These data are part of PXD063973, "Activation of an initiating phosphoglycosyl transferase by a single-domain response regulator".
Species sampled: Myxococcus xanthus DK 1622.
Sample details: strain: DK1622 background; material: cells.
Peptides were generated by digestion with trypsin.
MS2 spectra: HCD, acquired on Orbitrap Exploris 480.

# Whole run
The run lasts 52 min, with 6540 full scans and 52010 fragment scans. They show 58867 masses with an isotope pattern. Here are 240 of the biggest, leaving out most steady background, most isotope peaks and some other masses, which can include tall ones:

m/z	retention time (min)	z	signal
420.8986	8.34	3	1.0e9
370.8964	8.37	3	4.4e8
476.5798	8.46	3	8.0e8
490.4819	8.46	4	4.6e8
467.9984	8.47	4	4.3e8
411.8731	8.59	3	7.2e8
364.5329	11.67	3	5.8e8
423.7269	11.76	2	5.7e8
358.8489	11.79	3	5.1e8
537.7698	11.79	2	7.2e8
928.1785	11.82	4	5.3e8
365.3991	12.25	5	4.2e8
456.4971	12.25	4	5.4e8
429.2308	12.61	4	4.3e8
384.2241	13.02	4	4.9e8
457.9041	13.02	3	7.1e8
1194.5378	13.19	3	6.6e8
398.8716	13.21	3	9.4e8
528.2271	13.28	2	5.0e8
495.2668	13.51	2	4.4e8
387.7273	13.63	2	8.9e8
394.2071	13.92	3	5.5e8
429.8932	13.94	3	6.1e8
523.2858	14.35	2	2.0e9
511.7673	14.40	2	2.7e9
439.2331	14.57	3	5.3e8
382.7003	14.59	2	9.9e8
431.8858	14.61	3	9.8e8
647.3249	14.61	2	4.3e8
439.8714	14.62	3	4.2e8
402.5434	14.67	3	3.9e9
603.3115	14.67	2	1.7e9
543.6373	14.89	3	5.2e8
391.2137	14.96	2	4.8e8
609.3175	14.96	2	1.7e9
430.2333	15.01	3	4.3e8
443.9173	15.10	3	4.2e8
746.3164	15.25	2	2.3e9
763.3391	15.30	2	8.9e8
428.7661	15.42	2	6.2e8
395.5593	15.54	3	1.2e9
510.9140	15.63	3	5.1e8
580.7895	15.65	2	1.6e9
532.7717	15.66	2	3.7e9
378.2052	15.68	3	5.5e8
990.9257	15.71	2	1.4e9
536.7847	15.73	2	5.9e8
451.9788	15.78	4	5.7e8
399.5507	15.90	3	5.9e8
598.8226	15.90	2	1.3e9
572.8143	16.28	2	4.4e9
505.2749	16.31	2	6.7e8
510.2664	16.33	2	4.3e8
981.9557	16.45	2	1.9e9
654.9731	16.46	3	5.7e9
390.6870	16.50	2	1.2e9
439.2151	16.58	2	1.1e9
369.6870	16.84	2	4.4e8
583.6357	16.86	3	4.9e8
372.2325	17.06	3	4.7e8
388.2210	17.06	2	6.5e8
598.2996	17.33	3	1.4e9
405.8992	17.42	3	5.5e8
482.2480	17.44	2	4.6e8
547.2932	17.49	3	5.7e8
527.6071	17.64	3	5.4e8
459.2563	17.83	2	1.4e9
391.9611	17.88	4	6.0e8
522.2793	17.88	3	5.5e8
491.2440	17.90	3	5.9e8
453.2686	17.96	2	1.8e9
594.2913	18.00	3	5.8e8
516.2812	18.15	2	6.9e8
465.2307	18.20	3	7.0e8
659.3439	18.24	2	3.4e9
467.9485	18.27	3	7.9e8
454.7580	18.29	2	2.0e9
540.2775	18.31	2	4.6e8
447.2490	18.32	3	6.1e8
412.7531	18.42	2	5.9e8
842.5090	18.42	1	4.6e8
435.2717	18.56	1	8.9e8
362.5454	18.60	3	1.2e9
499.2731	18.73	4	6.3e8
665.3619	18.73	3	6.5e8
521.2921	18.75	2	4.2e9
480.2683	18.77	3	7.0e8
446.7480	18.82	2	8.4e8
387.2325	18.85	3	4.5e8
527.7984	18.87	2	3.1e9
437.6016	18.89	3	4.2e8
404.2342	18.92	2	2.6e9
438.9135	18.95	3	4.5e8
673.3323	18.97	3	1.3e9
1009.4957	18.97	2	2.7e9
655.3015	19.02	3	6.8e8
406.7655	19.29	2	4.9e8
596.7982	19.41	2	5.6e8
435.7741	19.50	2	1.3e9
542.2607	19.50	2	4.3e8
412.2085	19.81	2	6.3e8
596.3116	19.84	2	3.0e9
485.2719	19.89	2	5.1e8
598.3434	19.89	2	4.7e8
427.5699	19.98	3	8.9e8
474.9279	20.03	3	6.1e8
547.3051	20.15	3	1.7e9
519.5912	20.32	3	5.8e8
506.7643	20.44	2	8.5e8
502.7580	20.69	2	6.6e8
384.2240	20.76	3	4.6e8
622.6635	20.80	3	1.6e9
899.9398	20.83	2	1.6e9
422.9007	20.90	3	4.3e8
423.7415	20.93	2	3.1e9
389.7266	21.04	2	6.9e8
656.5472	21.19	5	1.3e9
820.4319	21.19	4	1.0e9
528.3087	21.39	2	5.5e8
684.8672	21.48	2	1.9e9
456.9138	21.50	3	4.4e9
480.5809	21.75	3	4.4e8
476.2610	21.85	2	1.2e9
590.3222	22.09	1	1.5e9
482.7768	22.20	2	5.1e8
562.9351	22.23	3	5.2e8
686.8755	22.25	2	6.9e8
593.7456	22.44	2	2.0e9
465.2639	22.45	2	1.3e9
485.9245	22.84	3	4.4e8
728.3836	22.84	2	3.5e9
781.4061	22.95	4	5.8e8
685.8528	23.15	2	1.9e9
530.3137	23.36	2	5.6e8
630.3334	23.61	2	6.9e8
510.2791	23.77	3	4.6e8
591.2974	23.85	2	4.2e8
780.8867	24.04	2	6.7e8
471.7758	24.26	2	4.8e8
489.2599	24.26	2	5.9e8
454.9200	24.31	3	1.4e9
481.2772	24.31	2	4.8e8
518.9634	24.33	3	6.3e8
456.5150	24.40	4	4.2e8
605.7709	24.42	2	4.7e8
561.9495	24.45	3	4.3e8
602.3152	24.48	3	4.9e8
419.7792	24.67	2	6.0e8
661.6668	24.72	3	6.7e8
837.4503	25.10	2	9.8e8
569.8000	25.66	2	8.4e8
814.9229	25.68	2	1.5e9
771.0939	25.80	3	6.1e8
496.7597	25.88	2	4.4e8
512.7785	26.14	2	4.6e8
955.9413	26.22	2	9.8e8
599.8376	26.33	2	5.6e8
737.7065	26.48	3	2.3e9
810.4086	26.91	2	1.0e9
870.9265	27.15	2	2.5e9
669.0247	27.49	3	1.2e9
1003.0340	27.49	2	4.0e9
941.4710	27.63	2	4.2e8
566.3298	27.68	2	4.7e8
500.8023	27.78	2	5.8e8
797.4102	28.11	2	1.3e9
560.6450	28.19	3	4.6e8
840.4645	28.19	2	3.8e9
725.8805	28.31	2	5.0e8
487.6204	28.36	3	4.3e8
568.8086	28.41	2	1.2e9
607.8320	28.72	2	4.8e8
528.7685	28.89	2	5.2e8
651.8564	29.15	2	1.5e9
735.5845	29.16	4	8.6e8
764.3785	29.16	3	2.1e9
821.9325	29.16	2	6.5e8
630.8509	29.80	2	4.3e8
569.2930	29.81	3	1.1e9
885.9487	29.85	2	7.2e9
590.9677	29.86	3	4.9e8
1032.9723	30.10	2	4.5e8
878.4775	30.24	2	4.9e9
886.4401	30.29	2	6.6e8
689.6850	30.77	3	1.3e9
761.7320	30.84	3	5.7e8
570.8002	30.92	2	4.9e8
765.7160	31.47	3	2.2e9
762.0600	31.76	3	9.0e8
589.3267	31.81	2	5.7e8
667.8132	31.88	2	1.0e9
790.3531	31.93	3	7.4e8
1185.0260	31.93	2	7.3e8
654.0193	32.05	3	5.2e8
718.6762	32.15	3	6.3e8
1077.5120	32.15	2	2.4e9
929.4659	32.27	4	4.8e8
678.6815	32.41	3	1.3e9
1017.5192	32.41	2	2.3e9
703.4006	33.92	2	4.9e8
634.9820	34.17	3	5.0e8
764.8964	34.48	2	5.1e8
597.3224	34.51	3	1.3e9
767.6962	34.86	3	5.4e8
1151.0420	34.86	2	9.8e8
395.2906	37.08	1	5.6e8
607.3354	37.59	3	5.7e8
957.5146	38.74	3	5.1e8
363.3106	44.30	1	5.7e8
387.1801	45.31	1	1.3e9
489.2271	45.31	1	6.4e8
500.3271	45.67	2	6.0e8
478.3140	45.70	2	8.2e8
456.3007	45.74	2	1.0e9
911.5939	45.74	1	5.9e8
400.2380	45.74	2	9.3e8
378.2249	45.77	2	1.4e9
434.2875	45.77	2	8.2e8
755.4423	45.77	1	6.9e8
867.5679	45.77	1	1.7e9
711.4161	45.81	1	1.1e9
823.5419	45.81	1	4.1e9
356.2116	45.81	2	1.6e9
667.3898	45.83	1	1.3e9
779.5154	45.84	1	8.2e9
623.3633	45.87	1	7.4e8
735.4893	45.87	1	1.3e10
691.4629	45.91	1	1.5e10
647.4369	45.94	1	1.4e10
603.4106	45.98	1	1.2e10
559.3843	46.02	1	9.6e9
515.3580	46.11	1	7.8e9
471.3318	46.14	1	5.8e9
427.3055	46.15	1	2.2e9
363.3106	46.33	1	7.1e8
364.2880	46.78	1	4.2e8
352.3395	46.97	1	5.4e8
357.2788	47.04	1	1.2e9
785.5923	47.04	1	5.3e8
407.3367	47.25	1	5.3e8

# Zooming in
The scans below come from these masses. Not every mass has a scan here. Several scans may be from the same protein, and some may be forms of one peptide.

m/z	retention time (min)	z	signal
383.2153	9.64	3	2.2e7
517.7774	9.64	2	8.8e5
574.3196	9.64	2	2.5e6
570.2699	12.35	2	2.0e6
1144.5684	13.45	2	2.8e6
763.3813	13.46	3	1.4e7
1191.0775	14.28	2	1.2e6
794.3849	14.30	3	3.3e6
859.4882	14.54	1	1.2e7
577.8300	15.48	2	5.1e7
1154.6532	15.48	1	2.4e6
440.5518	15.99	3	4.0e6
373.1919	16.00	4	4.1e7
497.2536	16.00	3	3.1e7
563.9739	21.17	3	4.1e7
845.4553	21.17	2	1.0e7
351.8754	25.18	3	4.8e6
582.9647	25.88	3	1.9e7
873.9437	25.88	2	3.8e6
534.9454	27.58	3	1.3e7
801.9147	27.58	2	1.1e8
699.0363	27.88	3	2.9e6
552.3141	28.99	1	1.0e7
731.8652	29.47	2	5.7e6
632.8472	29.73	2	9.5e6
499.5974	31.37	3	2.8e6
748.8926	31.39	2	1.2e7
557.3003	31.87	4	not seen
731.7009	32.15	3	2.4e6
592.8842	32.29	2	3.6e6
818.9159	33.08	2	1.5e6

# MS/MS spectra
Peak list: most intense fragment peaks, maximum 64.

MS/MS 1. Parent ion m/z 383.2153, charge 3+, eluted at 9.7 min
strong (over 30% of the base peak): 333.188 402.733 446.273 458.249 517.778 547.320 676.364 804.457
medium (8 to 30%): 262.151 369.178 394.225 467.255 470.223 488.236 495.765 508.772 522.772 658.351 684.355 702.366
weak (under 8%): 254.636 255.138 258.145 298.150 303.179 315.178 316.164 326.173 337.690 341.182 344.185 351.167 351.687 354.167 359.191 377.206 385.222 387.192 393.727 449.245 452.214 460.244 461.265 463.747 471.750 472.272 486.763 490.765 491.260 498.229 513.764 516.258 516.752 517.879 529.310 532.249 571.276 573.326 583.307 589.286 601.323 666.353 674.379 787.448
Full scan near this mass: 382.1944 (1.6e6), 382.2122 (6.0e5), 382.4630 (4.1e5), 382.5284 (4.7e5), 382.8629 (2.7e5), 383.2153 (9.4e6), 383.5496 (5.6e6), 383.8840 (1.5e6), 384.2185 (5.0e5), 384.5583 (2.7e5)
Explained peaks: {"y2": 262.151, "y3": 333.188, "y4": 446.273, "y5": 547.320, "y6": 676.364, "y7": 804.457, "y7^2+": 402.733, "y8^2+": 467.255, "y9^2+": 517.778, "b3": 344.185, "b5": 601.323, "b6": 702.366, "b6^2+": 351.687, "y3-18": 315.178, "y3-17": 316.164, "y5-18": 529.310, "y6-18": 658.351, "y7-18^2+": 393.727, "y8-18^2+": 458.249, "y9-18^2+": 508.772, "b3-18": 326.173, "b5-18": 583.307, "b6-18": 684.355, "a5": 573.326, "internal EK": 258.145, "internal TEK-18": 341.182, "internal TEK": 359.191, "internal TEKE": 488.236}
Best candidate: LTEKETLASR
Confidence: near certain
From: Polyribonucleotide nucleotidyltransferase (pnp, Q1DAM1)

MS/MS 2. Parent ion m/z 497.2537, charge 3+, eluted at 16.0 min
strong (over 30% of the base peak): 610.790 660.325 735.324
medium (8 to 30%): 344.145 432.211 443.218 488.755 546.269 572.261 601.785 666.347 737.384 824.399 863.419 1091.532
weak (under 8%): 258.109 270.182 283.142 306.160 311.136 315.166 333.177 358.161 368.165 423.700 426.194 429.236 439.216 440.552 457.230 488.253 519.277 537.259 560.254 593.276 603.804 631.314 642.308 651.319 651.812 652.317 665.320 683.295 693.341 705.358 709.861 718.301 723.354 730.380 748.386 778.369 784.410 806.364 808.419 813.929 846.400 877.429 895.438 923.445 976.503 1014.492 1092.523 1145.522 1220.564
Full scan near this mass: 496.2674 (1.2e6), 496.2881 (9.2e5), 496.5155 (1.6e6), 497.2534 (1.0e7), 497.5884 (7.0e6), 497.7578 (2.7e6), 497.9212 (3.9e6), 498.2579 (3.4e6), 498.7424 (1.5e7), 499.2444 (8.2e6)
Explained peaks: {"y2": 306.160, "y3": 443.218, "y4": 572.261, "y5": 735.324, "y5^2+": 368.165, "y6": 863.419, "y6^2+": 432.211, "y7": 976.503, "y7^2+": 488.755, "y8": 1091.532, "y8^2+": 546.269, "y9": 1220.564, "y9^2+": 610.790, "y10^2+": 660.325, "y10^3+": 440.552, "y11^2+": 709.861, "b3": 270.182, "y3-17": 426.194, "y5-17": 718.301, "y6-17": 846.400, "y6-17^2+": 423.700, "y8-18^2+": 537.259, "y9-18^2+": 601.785, "y10-18^2+": 651.319, "y10-17^2+": 651.812, "internal VED": 344.145, "internal EDL": 358.161, "internal VEDL": 457.230, "y10-17^2+ M+1": 652.317}
Best candidate: AVVEDLKYEHMR
Confidence: near certain
From: Polyribonucleotide nucleotidyltransferase (pnp, Q1DAM1)

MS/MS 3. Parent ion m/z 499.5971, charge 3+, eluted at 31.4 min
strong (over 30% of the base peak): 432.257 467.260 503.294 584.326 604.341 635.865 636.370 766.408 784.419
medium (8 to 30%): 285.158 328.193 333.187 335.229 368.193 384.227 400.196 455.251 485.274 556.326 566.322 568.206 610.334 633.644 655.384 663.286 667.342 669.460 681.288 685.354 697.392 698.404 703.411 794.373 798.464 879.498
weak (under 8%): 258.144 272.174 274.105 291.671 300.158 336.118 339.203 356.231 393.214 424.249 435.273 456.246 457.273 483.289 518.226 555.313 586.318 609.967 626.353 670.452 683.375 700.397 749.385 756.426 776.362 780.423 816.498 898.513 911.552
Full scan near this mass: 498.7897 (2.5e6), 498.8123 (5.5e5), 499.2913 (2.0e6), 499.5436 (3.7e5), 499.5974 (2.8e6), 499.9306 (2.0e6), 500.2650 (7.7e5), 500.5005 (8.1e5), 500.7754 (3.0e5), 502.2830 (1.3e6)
Explained peaks: {"y3": 333.187, "y4": 432.257, "y5": 503.294, "y6": 604.341, "y7": 703.411, "y8": 816.498, "b3": 336.118, "b5": 568.206, "b6": 681.288, "b7": 794.373, "y5-18": 485.274, "y9-18": 911.552, "b6-18": 663.286, "b7-18": 776.362, "internal AVS": 258.144, "internal GDT": 274.105}
Best candidate: YGDTMLLVTAVSAR
Confidence: near certain
From: Polyribonucleotide nucleotidyltransferase (pnp, Q1DAM1)

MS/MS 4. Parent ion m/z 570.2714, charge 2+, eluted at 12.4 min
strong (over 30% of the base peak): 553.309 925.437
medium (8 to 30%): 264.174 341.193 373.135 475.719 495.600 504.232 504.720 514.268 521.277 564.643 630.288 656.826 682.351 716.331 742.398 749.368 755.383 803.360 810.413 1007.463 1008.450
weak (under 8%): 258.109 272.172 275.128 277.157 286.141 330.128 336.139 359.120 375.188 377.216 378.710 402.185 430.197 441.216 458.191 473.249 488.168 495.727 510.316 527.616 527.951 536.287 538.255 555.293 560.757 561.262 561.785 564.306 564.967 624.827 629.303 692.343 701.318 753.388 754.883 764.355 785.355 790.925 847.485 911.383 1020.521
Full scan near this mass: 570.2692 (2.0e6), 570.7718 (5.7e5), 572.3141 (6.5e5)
Explained peaks: {"y2": 272.172, "y5": 553.309, "y5^2+": 277.157, "y6": 682.351, "y7": 753.388, "y8": 810.413, "y9": 925.437, "b3": 330.128, "b5": 458.191, "y3-18": 341.193, "y5-17": 536.287, "prec-18^2+": 561.262, "internal GAE": 258.109, "internal DGAE": 373.135}
Best candidate: DVDGAEPPSPR
Confidence: near certain
From: Alpha-2-macroglobulin (MXAN_2417, Q1D9N6)

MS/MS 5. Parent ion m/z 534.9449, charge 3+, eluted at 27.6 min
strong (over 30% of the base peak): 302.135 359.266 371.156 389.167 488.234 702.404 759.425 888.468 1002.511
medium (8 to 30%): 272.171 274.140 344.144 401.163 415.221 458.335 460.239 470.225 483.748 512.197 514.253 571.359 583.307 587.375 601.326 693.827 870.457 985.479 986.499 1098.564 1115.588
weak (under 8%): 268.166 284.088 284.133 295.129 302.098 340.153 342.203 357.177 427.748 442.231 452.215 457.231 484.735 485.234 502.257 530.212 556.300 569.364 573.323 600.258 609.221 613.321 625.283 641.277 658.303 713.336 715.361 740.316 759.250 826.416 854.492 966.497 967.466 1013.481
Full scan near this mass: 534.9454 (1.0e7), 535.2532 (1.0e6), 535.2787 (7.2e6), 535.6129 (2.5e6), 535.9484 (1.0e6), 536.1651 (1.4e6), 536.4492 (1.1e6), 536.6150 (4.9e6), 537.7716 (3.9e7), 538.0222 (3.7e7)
Explained peaks: {"y3": 359.266, "y4": 458.335, "y5": 587.375, "y6": 702.404, "y7": 759.425, "y8": 888.468, "y9": 1002.511, "y10": 1115.588, "b3": 274.140, "b4": 389.167, "b5": 488.234, "b6": 601.326, "b7": 715.361, "y5-18": 569.364, "y8-18": 870.457, "y9-17": 985.479, "y10-17": 1098.564, "b4-18": 371.156, "b5-18": 470.225, "b6-18": 583.307, "a5": 460.239, "a6": 573.323, "internal EGD-18": 284.088, "internal EGD": 302.098, "internal VSD": 302.135, "internal EVL": 342.203, "internal DEV": 344.144, "internal LNE": 357.177, "internal SDVL": 415.221, "internal DVLN": 442.231, "internal DEVL": 457.231}
Best candidate: SVSDVLNEGDEVLVK
Confidence: near certain
From: Polyribonucleotide nucleotidyltransferase (pnp, Q1DAM1)

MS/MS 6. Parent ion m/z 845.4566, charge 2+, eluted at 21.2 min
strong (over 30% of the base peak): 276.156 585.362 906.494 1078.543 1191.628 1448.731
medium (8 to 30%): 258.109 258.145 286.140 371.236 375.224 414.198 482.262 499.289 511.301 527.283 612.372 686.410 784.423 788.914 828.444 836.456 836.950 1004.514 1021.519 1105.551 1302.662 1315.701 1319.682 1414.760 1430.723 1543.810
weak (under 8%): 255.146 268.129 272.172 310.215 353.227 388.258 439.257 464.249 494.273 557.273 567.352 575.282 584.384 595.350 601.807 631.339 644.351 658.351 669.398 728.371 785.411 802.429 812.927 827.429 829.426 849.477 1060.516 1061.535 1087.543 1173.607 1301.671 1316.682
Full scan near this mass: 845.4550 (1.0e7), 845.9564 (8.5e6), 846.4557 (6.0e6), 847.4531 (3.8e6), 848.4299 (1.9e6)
Explained peaks: {"y2": 276.156, "y3": 375.224, "y5": 585.362, "y6": 686.410, "y7": 849.477, "y8": 906.494, "y9": 1021.519, "y10": 1078.543, "y11": 1191.628, "y12": 1319.682, "y13": 1448.731, "y14^2+": 788.914, "b4": 499.289, "b5": 612.372, "b6": 669.398, "b7": 784.423, "b9": 1004.514, "b10": 1105.551, "b11^2+": 601.807, "b12": 1315.701, "b12^2+": 658.351, "b13": 1414.760, "b14": 1543.810, "y2-18": 258.145, "y5-18": 567.352, "y11-18": 1173.607, "y12-18": 1301.671, "y12-17": 1302.662, "y13-18": 1430.723, "b4-17": 482.262, "b5-17": 595.350, "b10-18": 1087.543, "prec-18^2+": 836.456, "prec-17^2+": 836.950, "internal EQ": 258.109, "internal LGD": 286.140, "internal PLV": 310.215, "internal QLGD": 414.198, "internal PLVE": 439.257}
Best candidate: LKEQLGDGYTPLVEK
Confidence: near certain
From: Polyribonucleotide nucleotidyltransferase (pnp, Q1DAM1)

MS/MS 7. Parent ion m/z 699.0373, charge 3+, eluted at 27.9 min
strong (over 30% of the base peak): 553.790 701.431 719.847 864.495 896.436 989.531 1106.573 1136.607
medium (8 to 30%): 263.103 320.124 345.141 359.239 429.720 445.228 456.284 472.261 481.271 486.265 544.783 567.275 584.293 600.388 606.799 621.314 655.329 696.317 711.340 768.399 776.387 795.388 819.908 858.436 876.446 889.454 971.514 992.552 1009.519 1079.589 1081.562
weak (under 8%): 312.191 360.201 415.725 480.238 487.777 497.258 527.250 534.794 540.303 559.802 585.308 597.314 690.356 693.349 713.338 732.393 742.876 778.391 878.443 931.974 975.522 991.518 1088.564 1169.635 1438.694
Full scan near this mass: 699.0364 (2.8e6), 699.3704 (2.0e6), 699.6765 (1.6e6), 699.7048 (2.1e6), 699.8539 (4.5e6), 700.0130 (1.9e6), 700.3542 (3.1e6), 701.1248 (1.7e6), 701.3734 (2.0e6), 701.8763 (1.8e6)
Explained peaks: {"y4": 567.275, "y5": 696.317, "y6": 795.388, "y7": 896.436, "y8": 1009.519, "y9": 1106.573, "y9^2+": 553.790, "b7": 876.446, "b8": 989.531, "y8-18": 991.518, "y9-18": 1088.564, "y9-18^2+": 544.783, "b7-18": 858.436, "b7-18^2+": 429.720, "b8-18": 971.514, "b8-18^2+": 486.265, "b9-18^2+": 534.794, "internal PLT": 312.191, "internal PLTVE": 540.303}
Best candidate: EKKDIDFLPLTVEYQEK
Confidence: very likely
From: Polyribonucleotide nucleotidyltransferase (pnp, Q1DAM1)
Probably mixed in: SEQLSLPEMANQLASHGQR, 3+, precursor 699.34. Ions: b3 345.141, y3 360.201, y4 497.258, y5 584.293, y6 655.329, y13 1438.694

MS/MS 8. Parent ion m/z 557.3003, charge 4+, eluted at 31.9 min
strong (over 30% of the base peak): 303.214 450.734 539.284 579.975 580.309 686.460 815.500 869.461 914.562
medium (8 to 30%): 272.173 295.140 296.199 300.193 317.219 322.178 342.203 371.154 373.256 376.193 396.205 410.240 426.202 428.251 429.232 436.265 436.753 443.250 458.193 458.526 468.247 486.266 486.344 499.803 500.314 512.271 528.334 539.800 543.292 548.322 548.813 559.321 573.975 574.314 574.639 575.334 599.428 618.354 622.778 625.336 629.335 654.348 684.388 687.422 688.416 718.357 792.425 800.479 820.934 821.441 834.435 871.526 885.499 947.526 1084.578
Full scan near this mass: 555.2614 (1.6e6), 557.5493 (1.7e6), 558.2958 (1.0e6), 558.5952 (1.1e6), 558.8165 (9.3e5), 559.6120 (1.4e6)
Explained peaks: {"y2": 303.214, "y5": 618.354, "y7": 834.435, "y8": 947.526, "y9": 1084.578, "y12^2+": 684.388, "y14^2+": 792.425, "y15^2+": 820.934, "y16^2+": 869.461, "y16^3+": 579.975, "b3": 342.203, "b6-18": 625.336, "internal ISEL": 443.250, "y16^3+ M+1": 580.309, "y15^2+ M+1": 821.441}
Best candidate: VELFPGTDGLIHISELSDKR
Confidence: near certain
From: Polyribonucleotide nucleotidyltransferase (pnp, Q1DAM1)

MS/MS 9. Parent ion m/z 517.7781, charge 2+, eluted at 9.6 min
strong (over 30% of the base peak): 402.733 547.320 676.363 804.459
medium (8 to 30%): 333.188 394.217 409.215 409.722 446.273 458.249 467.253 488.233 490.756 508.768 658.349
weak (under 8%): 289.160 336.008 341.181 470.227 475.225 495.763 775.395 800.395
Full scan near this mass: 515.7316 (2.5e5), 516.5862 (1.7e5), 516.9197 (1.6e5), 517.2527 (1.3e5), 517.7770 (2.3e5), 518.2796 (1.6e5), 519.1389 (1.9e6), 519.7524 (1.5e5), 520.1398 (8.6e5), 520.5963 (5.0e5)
Relative to scan 1, the neutral mass is about 113.08 Da lighter. The two peak together, so the shorter may have broken off the longer in the ion source. Recurring here: that scan's y3, y4, y5, y6, y7, y7^2+ and y8^2+. Shifted by that mass: that scan's b5 to 488.233 (b4 here).
Explained peaks: {"y3": 333.188, "y4": 446.273, "y5": 547.320, "y6": 676.363, "y7": 804.459, "y7^2+": 402.733, "y8^2+": 467.253, "b4": 488.233, "y6-18": 658.349, "y7-17^2+": 394.217, "y8-18^2+": 458.249, "b3-18": 341.181, "b4-18": 470.227, "prec-18^2+": 508.768}
Best candidate: TEKETLASR
Confidence: near certain
From: Polyribonucleotide nucleotidyltransferase (pnp, Q1DAM1)

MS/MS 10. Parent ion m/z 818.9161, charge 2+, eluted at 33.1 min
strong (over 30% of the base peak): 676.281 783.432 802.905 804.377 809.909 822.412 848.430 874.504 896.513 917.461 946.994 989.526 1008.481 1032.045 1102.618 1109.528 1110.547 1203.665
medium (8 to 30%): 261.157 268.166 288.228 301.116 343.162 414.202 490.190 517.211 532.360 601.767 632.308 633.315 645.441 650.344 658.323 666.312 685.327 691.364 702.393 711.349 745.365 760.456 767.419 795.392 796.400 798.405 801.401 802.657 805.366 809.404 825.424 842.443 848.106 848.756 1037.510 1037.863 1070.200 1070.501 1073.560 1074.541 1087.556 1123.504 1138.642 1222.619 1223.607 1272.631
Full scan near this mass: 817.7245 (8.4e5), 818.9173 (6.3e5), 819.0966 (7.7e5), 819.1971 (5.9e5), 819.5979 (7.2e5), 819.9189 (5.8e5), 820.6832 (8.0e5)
Explained peaks: {"y2": 261.157, "y6": 691.364, "y7": 822.412, "y8": 1008.481, "y9": 1109.528, "y10": 1222.619, "b3": 343.162, "b4": 414.202, "y7-17": 805.366, "b7-18": 796.400, "prec-18^2+": 809.404, "prec-17^2+": 809.909, "internal NDA": 301.116}
Best candidate: LNDALTWMSTELNK as its M+1 isotope
Confidence: very likely
From: Alpha-2-macroglobulin (MXAN_2417, Q1D9N6)

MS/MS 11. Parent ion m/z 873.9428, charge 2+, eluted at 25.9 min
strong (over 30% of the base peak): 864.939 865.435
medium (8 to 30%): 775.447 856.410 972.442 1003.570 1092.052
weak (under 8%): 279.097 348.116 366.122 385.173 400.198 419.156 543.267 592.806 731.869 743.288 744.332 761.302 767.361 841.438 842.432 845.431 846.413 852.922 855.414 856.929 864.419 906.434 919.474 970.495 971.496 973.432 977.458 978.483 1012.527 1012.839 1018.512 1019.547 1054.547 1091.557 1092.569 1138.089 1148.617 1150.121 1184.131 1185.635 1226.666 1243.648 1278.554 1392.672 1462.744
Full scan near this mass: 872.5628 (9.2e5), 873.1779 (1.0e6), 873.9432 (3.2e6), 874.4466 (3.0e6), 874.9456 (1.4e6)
Explained peaks: {"y7": 775.447, "y9": 1003.570, "y13": 1462.744, "y13^2+": 731.869, "b6": 744.332, "b8": 972.442, "b9^2+": 543.267, "b10^2+": 592.806, "prec-18^2+": 864.939, "prec-17^2+": 865.435}
Best candidate: QREQSDLDLVMAVSR
Confidence: very likely
From: Polyribonucleotide nucleotidyltransferase (pnp, Q1DAM1)

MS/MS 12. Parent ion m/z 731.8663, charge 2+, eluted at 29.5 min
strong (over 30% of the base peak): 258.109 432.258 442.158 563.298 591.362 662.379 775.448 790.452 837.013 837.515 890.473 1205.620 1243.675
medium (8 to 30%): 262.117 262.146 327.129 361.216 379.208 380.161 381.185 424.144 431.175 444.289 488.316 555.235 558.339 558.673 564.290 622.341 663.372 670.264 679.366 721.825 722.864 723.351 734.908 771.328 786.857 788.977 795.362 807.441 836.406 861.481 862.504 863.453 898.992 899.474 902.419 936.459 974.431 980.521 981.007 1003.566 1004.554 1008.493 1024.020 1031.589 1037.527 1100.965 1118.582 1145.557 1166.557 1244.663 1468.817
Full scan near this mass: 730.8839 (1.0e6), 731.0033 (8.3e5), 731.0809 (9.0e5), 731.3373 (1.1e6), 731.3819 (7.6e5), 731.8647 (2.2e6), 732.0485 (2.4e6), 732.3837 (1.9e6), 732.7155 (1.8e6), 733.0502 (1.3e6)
Explained peaks: {"y3": 361.216, "y4": 432.258, "y5": 563.298, "y7": 775.448, "y8": 890.473, "y9": 1003.566, "y10": 1118.582, "y11": 1205.620, "b2": 258.109, "b3-18": 327.129, "b4-18": 442.158, "b5-18": 555.235, "b6-18": 670.264, "prec-18^2+": 722.864, "prec-17^2+": 723.351, "internal SDLD": 431.175}
Best candidate: EQSDLDLVMAVSR
Confidence: near certain
From: Polyribonucleotide nucleotidyltransferase (pnp, Q1DAM1)

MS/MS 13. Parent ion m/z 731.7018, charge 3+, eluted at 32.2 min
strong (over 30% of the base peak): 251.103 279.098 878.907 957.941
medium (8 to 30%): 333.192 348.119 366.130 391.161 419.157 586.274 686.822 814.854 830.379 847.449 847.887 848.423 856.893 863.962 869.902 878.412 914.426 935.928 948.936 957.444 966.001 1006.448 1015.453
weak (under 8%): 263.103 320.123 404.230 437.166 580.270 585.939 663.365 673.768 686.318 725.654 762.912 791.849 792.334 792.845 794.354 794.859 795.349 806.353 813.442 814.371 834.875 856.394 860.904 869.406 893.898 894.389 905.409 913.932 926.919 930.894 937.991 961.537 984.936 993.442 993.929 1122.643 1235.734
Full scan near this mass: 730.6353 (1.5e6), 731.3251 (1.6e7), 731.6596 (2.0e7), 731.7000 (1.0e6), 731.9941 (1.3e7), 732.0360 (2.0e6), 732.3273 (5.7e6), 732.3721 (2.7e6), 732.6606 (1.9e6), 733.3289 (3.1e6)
Explained peaks: {"y11^2+": 663.365, "y13^2+": 762.912, "y14^2+": 813.442, "y15^2+": 863.962, "y17^2+": 966.001, "b2": 263.103, "b3": 320.123}
Best candidate: DFGFTTAQPALDLQDELRR
Confidence: very likely
From: Polyribonucleotide nucleotidyltransferase (pnp, Q1DAM1)

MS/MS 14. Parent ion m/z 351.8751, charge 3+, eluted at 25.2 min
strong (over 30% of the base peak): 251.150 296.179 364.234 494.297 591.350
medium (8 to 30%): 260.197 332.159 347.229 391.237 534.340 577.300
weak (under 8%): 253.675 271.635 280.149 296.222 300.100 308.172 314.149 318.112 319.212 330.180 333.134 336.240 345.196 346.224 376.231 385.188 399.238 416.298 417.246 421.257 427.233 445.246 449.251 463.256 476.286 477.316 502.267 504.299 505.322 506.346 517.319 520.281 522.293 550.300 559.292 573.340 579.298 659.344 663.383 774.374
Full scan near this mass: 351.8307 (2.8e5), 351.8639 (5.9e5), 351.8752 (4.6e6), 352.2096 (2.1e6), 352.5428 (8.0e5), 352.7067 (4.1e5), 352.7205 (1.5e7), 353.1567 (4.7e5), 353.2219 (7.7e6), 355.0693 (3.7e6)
Explained peaks: {"y2": 260.197, "y3": 391.237, "y4": 520.281, "y5": 577.300, "b2": 251.150, "b3": 364.234, "b4": 477.316, "b5": 534.340, "b6": 663.383, "y4-18": 502.267, "y5-18": 559.292, "y5-18^2+": 280.149, "b3-18": 346.224, "a3": 336.240, "a5": 506.346, "internal GEM-18": 300.100, "internal GEM": 318.112, "internal HILG": 421.257}
Best candidate: LHILGEMLK
Confidence: near certain
From: Polyribonucleotide nucleotidyltransferase (pnp, Q1DAM1)

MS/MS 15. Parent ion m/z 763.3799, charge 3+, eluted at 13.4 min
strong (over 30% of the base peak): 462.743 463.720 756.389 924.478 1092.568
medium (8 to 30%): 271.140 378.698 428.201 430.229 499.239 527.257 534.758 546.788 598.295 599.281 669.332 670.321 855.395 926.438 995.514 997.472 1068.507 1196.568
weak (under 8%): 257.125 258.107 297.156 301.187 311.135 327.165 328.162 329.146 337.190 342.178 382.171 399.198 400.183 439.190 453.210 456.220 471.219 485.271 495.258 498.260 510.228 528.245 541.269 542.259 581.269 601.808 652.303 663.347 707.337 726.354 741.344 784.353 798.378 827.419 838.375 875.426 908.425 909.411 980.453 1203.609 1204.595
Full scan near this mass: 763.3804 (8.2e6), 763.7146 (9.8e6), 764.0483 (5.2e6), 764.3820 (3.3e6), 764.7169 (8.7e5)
Explained peaks: {"y4": 430.229, "y7": 756.389, "y7^2+": 378.698, "y8": 827.419, "y9": 924.478, "y9^2+": 462.743, "y10": 995.514, "y10^2+": 498.260, "y11": 1092.568, "y11^2+": 546.788, "b3": 271.140, "b4": 399.198, "b5": 456.220, "b6": 527.257, "b7": 598.295, "b8": 669.332, "b9": 726.354, "b10": 855.395, "b11": 926.438, "b12": 997.472, "b13": 1068.507, "b14": 1196.568, "y12-17": 1203.609, "y12-18^2+": 601.808, "b4-17": 382.171, "b5-17": 439.190, "b6-17": 510.228, "b7-17": 581.269, "b8-17": 652.303, "b10-17": 838.375, "b11-18": 908.425, "b11-17": 909.411, "internal QQ": 257.125, "internal AGE": 258.107, "internal AQP": 297.156, "internal PTQ": 327.165, "internal AQQ": 328.162, "internal AAGE": 329.146, "internal AAAQ": 342.178, "internal PAPTQ": 495.258}
Best candidate: AAQQGAAAGEAAAQPAPAPTQPDAK
Confidence: near certain
From: Polyribonucleotide nucleotidyltransferase (pnp, Q1DAM1)

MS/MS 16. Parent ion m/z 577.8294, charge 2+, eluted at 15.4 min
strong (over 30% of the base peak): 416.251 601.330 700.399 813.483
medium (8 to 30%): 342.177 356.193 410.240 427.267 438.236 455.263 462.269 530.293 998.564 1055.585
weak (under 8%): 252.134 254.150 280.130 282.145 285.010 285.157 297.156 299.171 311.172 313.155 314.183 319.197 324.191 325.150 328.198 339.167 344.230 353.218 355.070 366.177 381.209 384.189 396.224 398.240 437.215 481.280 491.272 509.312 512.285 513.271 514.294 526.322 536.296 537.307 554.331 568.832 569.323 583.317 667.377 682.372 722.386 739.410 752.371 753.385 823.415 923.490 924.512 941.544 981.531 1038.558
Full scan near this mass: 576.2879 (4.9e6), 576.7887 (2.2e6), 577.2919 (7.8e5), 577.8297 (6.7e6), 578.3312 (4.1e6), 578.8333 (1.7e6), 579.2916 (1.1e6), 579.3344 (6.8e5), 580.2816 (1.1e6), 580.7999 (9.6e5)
Explained peaks: {"y3": 319.197, "y4": 416.251, "y5": 530.293, "y6": 601.330, "y7": 700.399, "y8": 813.483, "y9": 941.544, "y10": 998.564, "y11": 1055.585, "b4": 342.177, "b5": 455.263, "b6": 554.331, "b8": 739.410, "y4-18": 398.240, "y5-18": 512.285, "y5-17": 513.271, "y6-18": 583.317, "y9-17": 924.512, "y9-18^2+": 462.269, "y10-17": 981.531, "y10-17^2+": 491.272, "y11-17": 1038.558, "b4-17": 325.150, "b5-17": 438.236, "b6-17": 537.307, "b8-17": 722.386, "a4": 314.183, "a5": 427.267, "prec-17^2+": 569.323, "internal VAN": 285.157, "internal GQL": 299.171, "internal GGQL": 356.193, "internal ANPT": 384.189}
Best candidate: VGGQLVANPTAK
Confidence: near certain
From: Polyribonucleotide nucleotidyltransferase (pnp, Q1DAM1)

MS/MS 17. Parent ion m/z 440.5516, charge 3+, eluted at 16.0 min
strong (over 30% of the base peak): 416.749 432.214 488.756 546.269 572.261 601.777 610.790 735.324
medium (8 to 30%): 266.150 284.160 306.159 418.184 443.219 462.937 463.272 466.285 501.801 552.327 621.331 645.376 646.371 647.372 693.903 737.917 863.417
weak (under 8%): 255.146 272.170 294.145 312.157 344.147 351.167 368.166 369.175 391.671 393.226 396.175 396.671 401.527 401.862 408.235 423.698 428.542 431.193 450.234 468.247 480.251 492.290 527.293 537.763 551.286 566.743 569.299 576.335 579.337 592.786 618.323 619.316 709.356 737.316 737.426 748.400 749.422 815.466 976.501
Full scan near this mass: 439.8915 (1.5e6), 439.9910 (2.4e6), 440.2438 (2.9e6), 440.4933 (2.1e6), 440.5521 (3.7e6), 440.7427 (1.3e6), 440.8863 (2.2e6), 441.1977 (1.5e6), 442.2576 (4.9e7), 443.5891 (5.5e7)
Compared with scan 2, this peptide measures about 170.11 Da lighter. The two peak together, so the shorter may have broken off the longer in the ion source. The peaks in common include scan 2's y5, y5^2+, y6, y6^2+, y7, y7^2+, y8^2+ and y9^2+.
Explained peaks: {"y2": 306.159, "y3": 443.219, "y4": 572.261, "y5": 735.324, "y5^2+": 368.166, "y6": 863.417, "y6^2+": 432.214, "y7": 976.501, "y7^2+": 488.756, "y8^2+": 546.269, "y9^2+": 610.790, "b3": 344.147, "y6-17^2+": 423.698, "b5-18^2+": 284.160}
Best candidate: VEDLKYEHMR
Confidence: near certain
From: Polyribonucleotide nucleotidyltransferase (pnp, Q1DAM1)

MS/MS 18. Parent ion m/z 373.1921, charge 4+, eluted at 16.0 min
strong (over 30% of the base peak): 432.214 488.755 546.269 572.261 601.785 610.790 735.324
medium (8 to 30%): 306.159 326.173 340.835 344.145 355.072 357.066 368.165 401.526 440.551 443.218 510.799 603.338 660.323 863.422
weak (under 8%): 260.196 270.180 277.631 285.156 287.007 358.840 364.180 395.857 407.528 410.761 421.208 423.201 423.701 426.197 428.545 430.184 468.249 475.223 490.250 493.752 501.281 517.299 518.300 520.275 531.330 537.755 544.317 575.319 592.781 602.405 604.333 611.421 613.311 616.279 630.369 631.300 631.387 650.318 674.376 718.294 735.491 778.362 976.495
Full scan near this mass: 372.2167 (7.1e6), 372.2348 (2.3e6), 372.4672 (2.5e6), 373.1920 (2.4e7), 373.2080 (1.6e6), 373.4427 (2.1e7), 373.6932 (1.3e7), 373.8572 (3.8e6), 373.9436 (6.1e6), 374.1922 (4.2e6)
The same neutral mass as scan 2, at another charge and at about the same time. Shared peaks include scan 2's y6, y6^2+, y7, y7^2+, y8^2+, y9^2+, y10^2+ and y10^3+.
Explained peaks: {"y2": 306.159, "y3": 443.218, "y4": 572.261, "y5": 735.324, "y5^2+": 368.165, "y6": 863.422, "y6^2+": 432.214, "y7": 976.495, "y7^2+": 488.755, "y7^3+": 326.173, "y8^2+": 546.269, "y9^2+": 610.790, "y9^3+": 407.528, "y10^2+": 660.323, "y10^3+": 440.551, "b3": 270.180, "y4-18^2+": 277.631, "y5-17": 718.294, "y6-17^2+": 423.701, "y8-17^2+": 537.755, "y9-18^2+": 601.785, "internal VED": 344.145, "internal KYE": 421.208, "internal DLKY": 520.275}
Best candidate: AVVEDLKYEHMR
Confidence: near certain
From: Polyribonucleotide nucleotidyltransferase (pnp, Q1DAM1)

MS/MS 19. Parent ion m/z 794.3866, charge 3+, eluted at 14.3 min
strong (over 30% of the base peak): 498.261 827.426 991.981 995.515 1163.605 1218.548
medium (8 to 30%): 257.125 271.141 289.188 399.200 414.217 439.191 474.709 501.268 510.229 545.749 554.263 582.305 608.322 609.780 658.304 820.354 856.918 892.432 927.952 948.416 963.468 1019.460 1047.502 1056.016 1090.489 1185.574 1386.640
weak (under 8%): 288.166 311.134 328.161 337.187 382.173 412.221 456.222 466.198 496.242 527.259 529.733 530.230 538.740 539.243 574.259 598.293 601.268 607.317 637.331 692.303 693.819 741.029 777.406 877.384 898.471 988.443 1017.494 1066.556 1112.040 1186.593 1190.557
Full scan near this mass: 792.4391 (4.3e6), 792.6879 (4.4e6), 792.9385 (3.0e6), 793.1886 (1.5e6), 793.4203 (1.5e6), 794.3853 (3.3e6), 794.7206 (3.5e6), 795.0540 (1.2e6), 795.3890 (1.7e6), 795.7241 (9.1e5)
Compared with scan 15, the neutral mass is about 93.02 Da heavier. Shared peaks include that scan's b3, b4, b5, b6 and b7. Shifted by that mass: that scan's b10 to 948.416 (b11 here), b11 to 1019.460 (b12 here), b12 to 1090.489 (b13 here).
Explained peaks: {"y3": 289.188, "y5": 501.268, "y8": 827.426, "y8^2+": 414.217, "y9": 898.471, "y10": 995.515, "y10^2+": 498.261, "y11": 1066.556, "y12": 1163.605, "y12^2+": 582.305, "y18^2+": 856.918, "y19^2+": 892.432, "y20^2+": 927.952, "y21^2+": 963.468, "y22^2+": 991.981, "y23^2+": 1056.016, "b3": 271.141, "b4": 399.200, "b5": 456.222, "b6": 527.259, "b7": 598.293, "b10": 877.384, "b11": 948.416, "b12": 1019.460, "b13": 1090.489, "b14": 1218.548, "b16": 1386.640, "y13-18^2+": 637.331, "y23-17^2+": 1047.502, "b4-17": 382.173, "b5-17": 439.191, "b6-17": 510.229, "a14": 1190.557, "internal QQ": 257.125, "internal AQQ": 328.161, "internal PAPA": 337.187, "internal PDAK": 412.221, "internal PTQPD": 539.243}
Best candidate: AAQQGAAAGEAAAQPAPAPTQPDAKA with a sodium ion in place of a proton (+21.982 Da) (unlocalised)
Confidence: very likely
From: Polyribonucleotide nucleotidyltransferase (pnp, Q1DAM1)

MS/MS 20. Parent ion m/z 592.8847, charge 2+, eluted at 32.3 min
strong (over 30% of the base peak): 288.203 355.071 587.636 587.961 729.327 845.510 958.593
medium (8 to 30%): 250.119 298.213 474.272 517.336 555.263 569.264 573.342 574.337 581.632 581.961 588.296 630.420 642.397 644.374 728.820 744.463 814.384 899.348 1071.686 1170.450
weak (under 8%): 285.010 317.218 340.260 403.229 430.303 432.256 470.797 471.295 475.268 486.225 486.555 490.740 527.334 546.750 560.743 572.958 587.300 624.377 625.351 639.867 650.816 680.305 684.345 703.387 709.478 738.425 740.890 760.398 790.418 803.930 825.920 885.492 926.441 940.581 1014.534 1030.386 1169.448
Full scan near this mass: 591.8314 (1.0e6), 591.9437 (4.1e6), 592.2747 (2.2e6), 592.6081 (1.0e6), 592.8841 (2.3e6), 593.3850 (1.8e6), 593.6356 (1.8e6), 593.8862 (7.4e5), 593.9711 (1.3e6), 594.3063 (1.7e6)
Explained peaks: {"y3": 317.218, "y4": 430.303, "y5": 517.336, "y6": 630.420, "y7": 744.463, "y8": 845.510, "y9": 958.593, "y10": 1071.686, "b3": 340.260, "y9-18": 940.581, "y9-18^2+": 470.797, "y10-18^2+": 527.334}
Best candidate: ILLTNLSLVAK
Confidence: near certain
From: Alpha-2-macroglobulin (MXAN_2417, Q1D9N6)

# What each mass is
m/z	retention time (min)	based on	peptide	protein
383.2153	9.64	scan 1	LTEKETLASR	pnp
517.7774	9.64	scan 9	TEKETLASR	pnp
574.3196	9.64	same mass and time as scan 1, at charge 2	LTEKETLASR	pnp
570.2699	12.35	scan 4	DVDGAEPPSPR	Alpha-2-macroglobulin (Q1D9N6)
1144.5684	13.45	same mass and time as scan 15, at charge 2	AAQQGAAAGEAAAQPAPAPTQPDAK	pnp
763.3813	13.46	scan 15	AAQQGAAAGEAAAQPAPAPTQPDAK	pnp
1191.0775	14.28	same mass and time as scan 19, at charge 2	AAQQGAAAGEAAAQPAPAPTQPDAKA with a sodium ion in place of a proton (+21.982 Da); the site is not settled	pnp
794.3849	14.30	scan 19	AAQQGAAAGEAAAQPAPAPTQPDAKA with a sodium ion in place of a proton (+21.982 Da) (unlocalised)	pnp
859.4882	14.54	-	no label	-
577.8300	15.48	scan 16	VGGQLVANPTAK	pnp
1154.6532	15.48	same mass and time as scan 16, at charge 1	VGGQLVANPTAK	pnp
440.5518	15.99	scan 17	VEDLKYEHMR	pnp
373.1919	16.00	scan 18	AVVEDLKYEHMR	pnp
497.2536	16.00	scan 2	AVVEDLKYEHMR	pnp
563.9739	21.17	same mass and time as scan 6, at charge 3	LKEQLGDGYTPLVEK	pnp
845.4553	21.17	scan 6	LKEQLGDGYTPLVEK	pnp
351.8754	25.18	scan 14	LHILGEMLK	pnp
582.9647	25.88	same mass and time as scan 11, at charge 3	QREQSDLDLVMAVSR	pnp
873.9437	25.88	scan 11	QREQSDLDLVMAVSR	pnp
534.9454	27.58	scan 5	SVSDVLNEGDEVLVK	pnp
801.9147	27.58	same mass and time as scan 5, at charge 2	SVSDVLNEGDEVLVK	pnp
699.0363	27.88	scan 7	EKKDIDFLPLTVEYQEK	pnp
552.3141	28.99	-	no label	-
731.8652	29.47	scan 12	EQSDLDLVMAVSR	pnp
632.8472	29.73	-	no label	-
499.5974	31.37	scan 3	YGDTMLLVTAVSAR	pnp
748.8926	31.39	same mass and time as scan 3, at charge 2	YGDTMLLVTAVSAR	pnp
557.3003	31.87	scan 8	VELFPGTDGLIHISELSDKR	pnp
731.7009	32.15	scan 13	DFGFTTAQPALDLQDELRR	pnp
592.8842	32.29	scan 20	ILLTNLSLVAK	Alpha-2-macroglobulin (Q1D9N6)
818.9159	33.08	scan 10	LNDALTWMSTELNK as its M+1 isotope	Alpha-2-macroglobulin (Q1D9N6)

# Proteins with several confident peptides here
- Scans 1, 2, 3, 5, 6, 7, 8, 9, 11, 12, 13, 14, 15, 16, 17, 18 and 19: 16 peptides of Polyribonucleotide nucleotidyltransferase (pnp, Q1DAM1). These scans cover residues 32-62, 80-89, 153-179, 202-220, 278-292, 296-307, 531-539, 639-658, 661-675 and 697-722 of its 722 residues.
- Scans 4, 10 and 20: 3 peptides of Alpha-2-macroglobulin (MXAN_2417, Q1D9N6). These scans cover residues 306-316, 512-522 and 1518-1531 of its 1913 residues.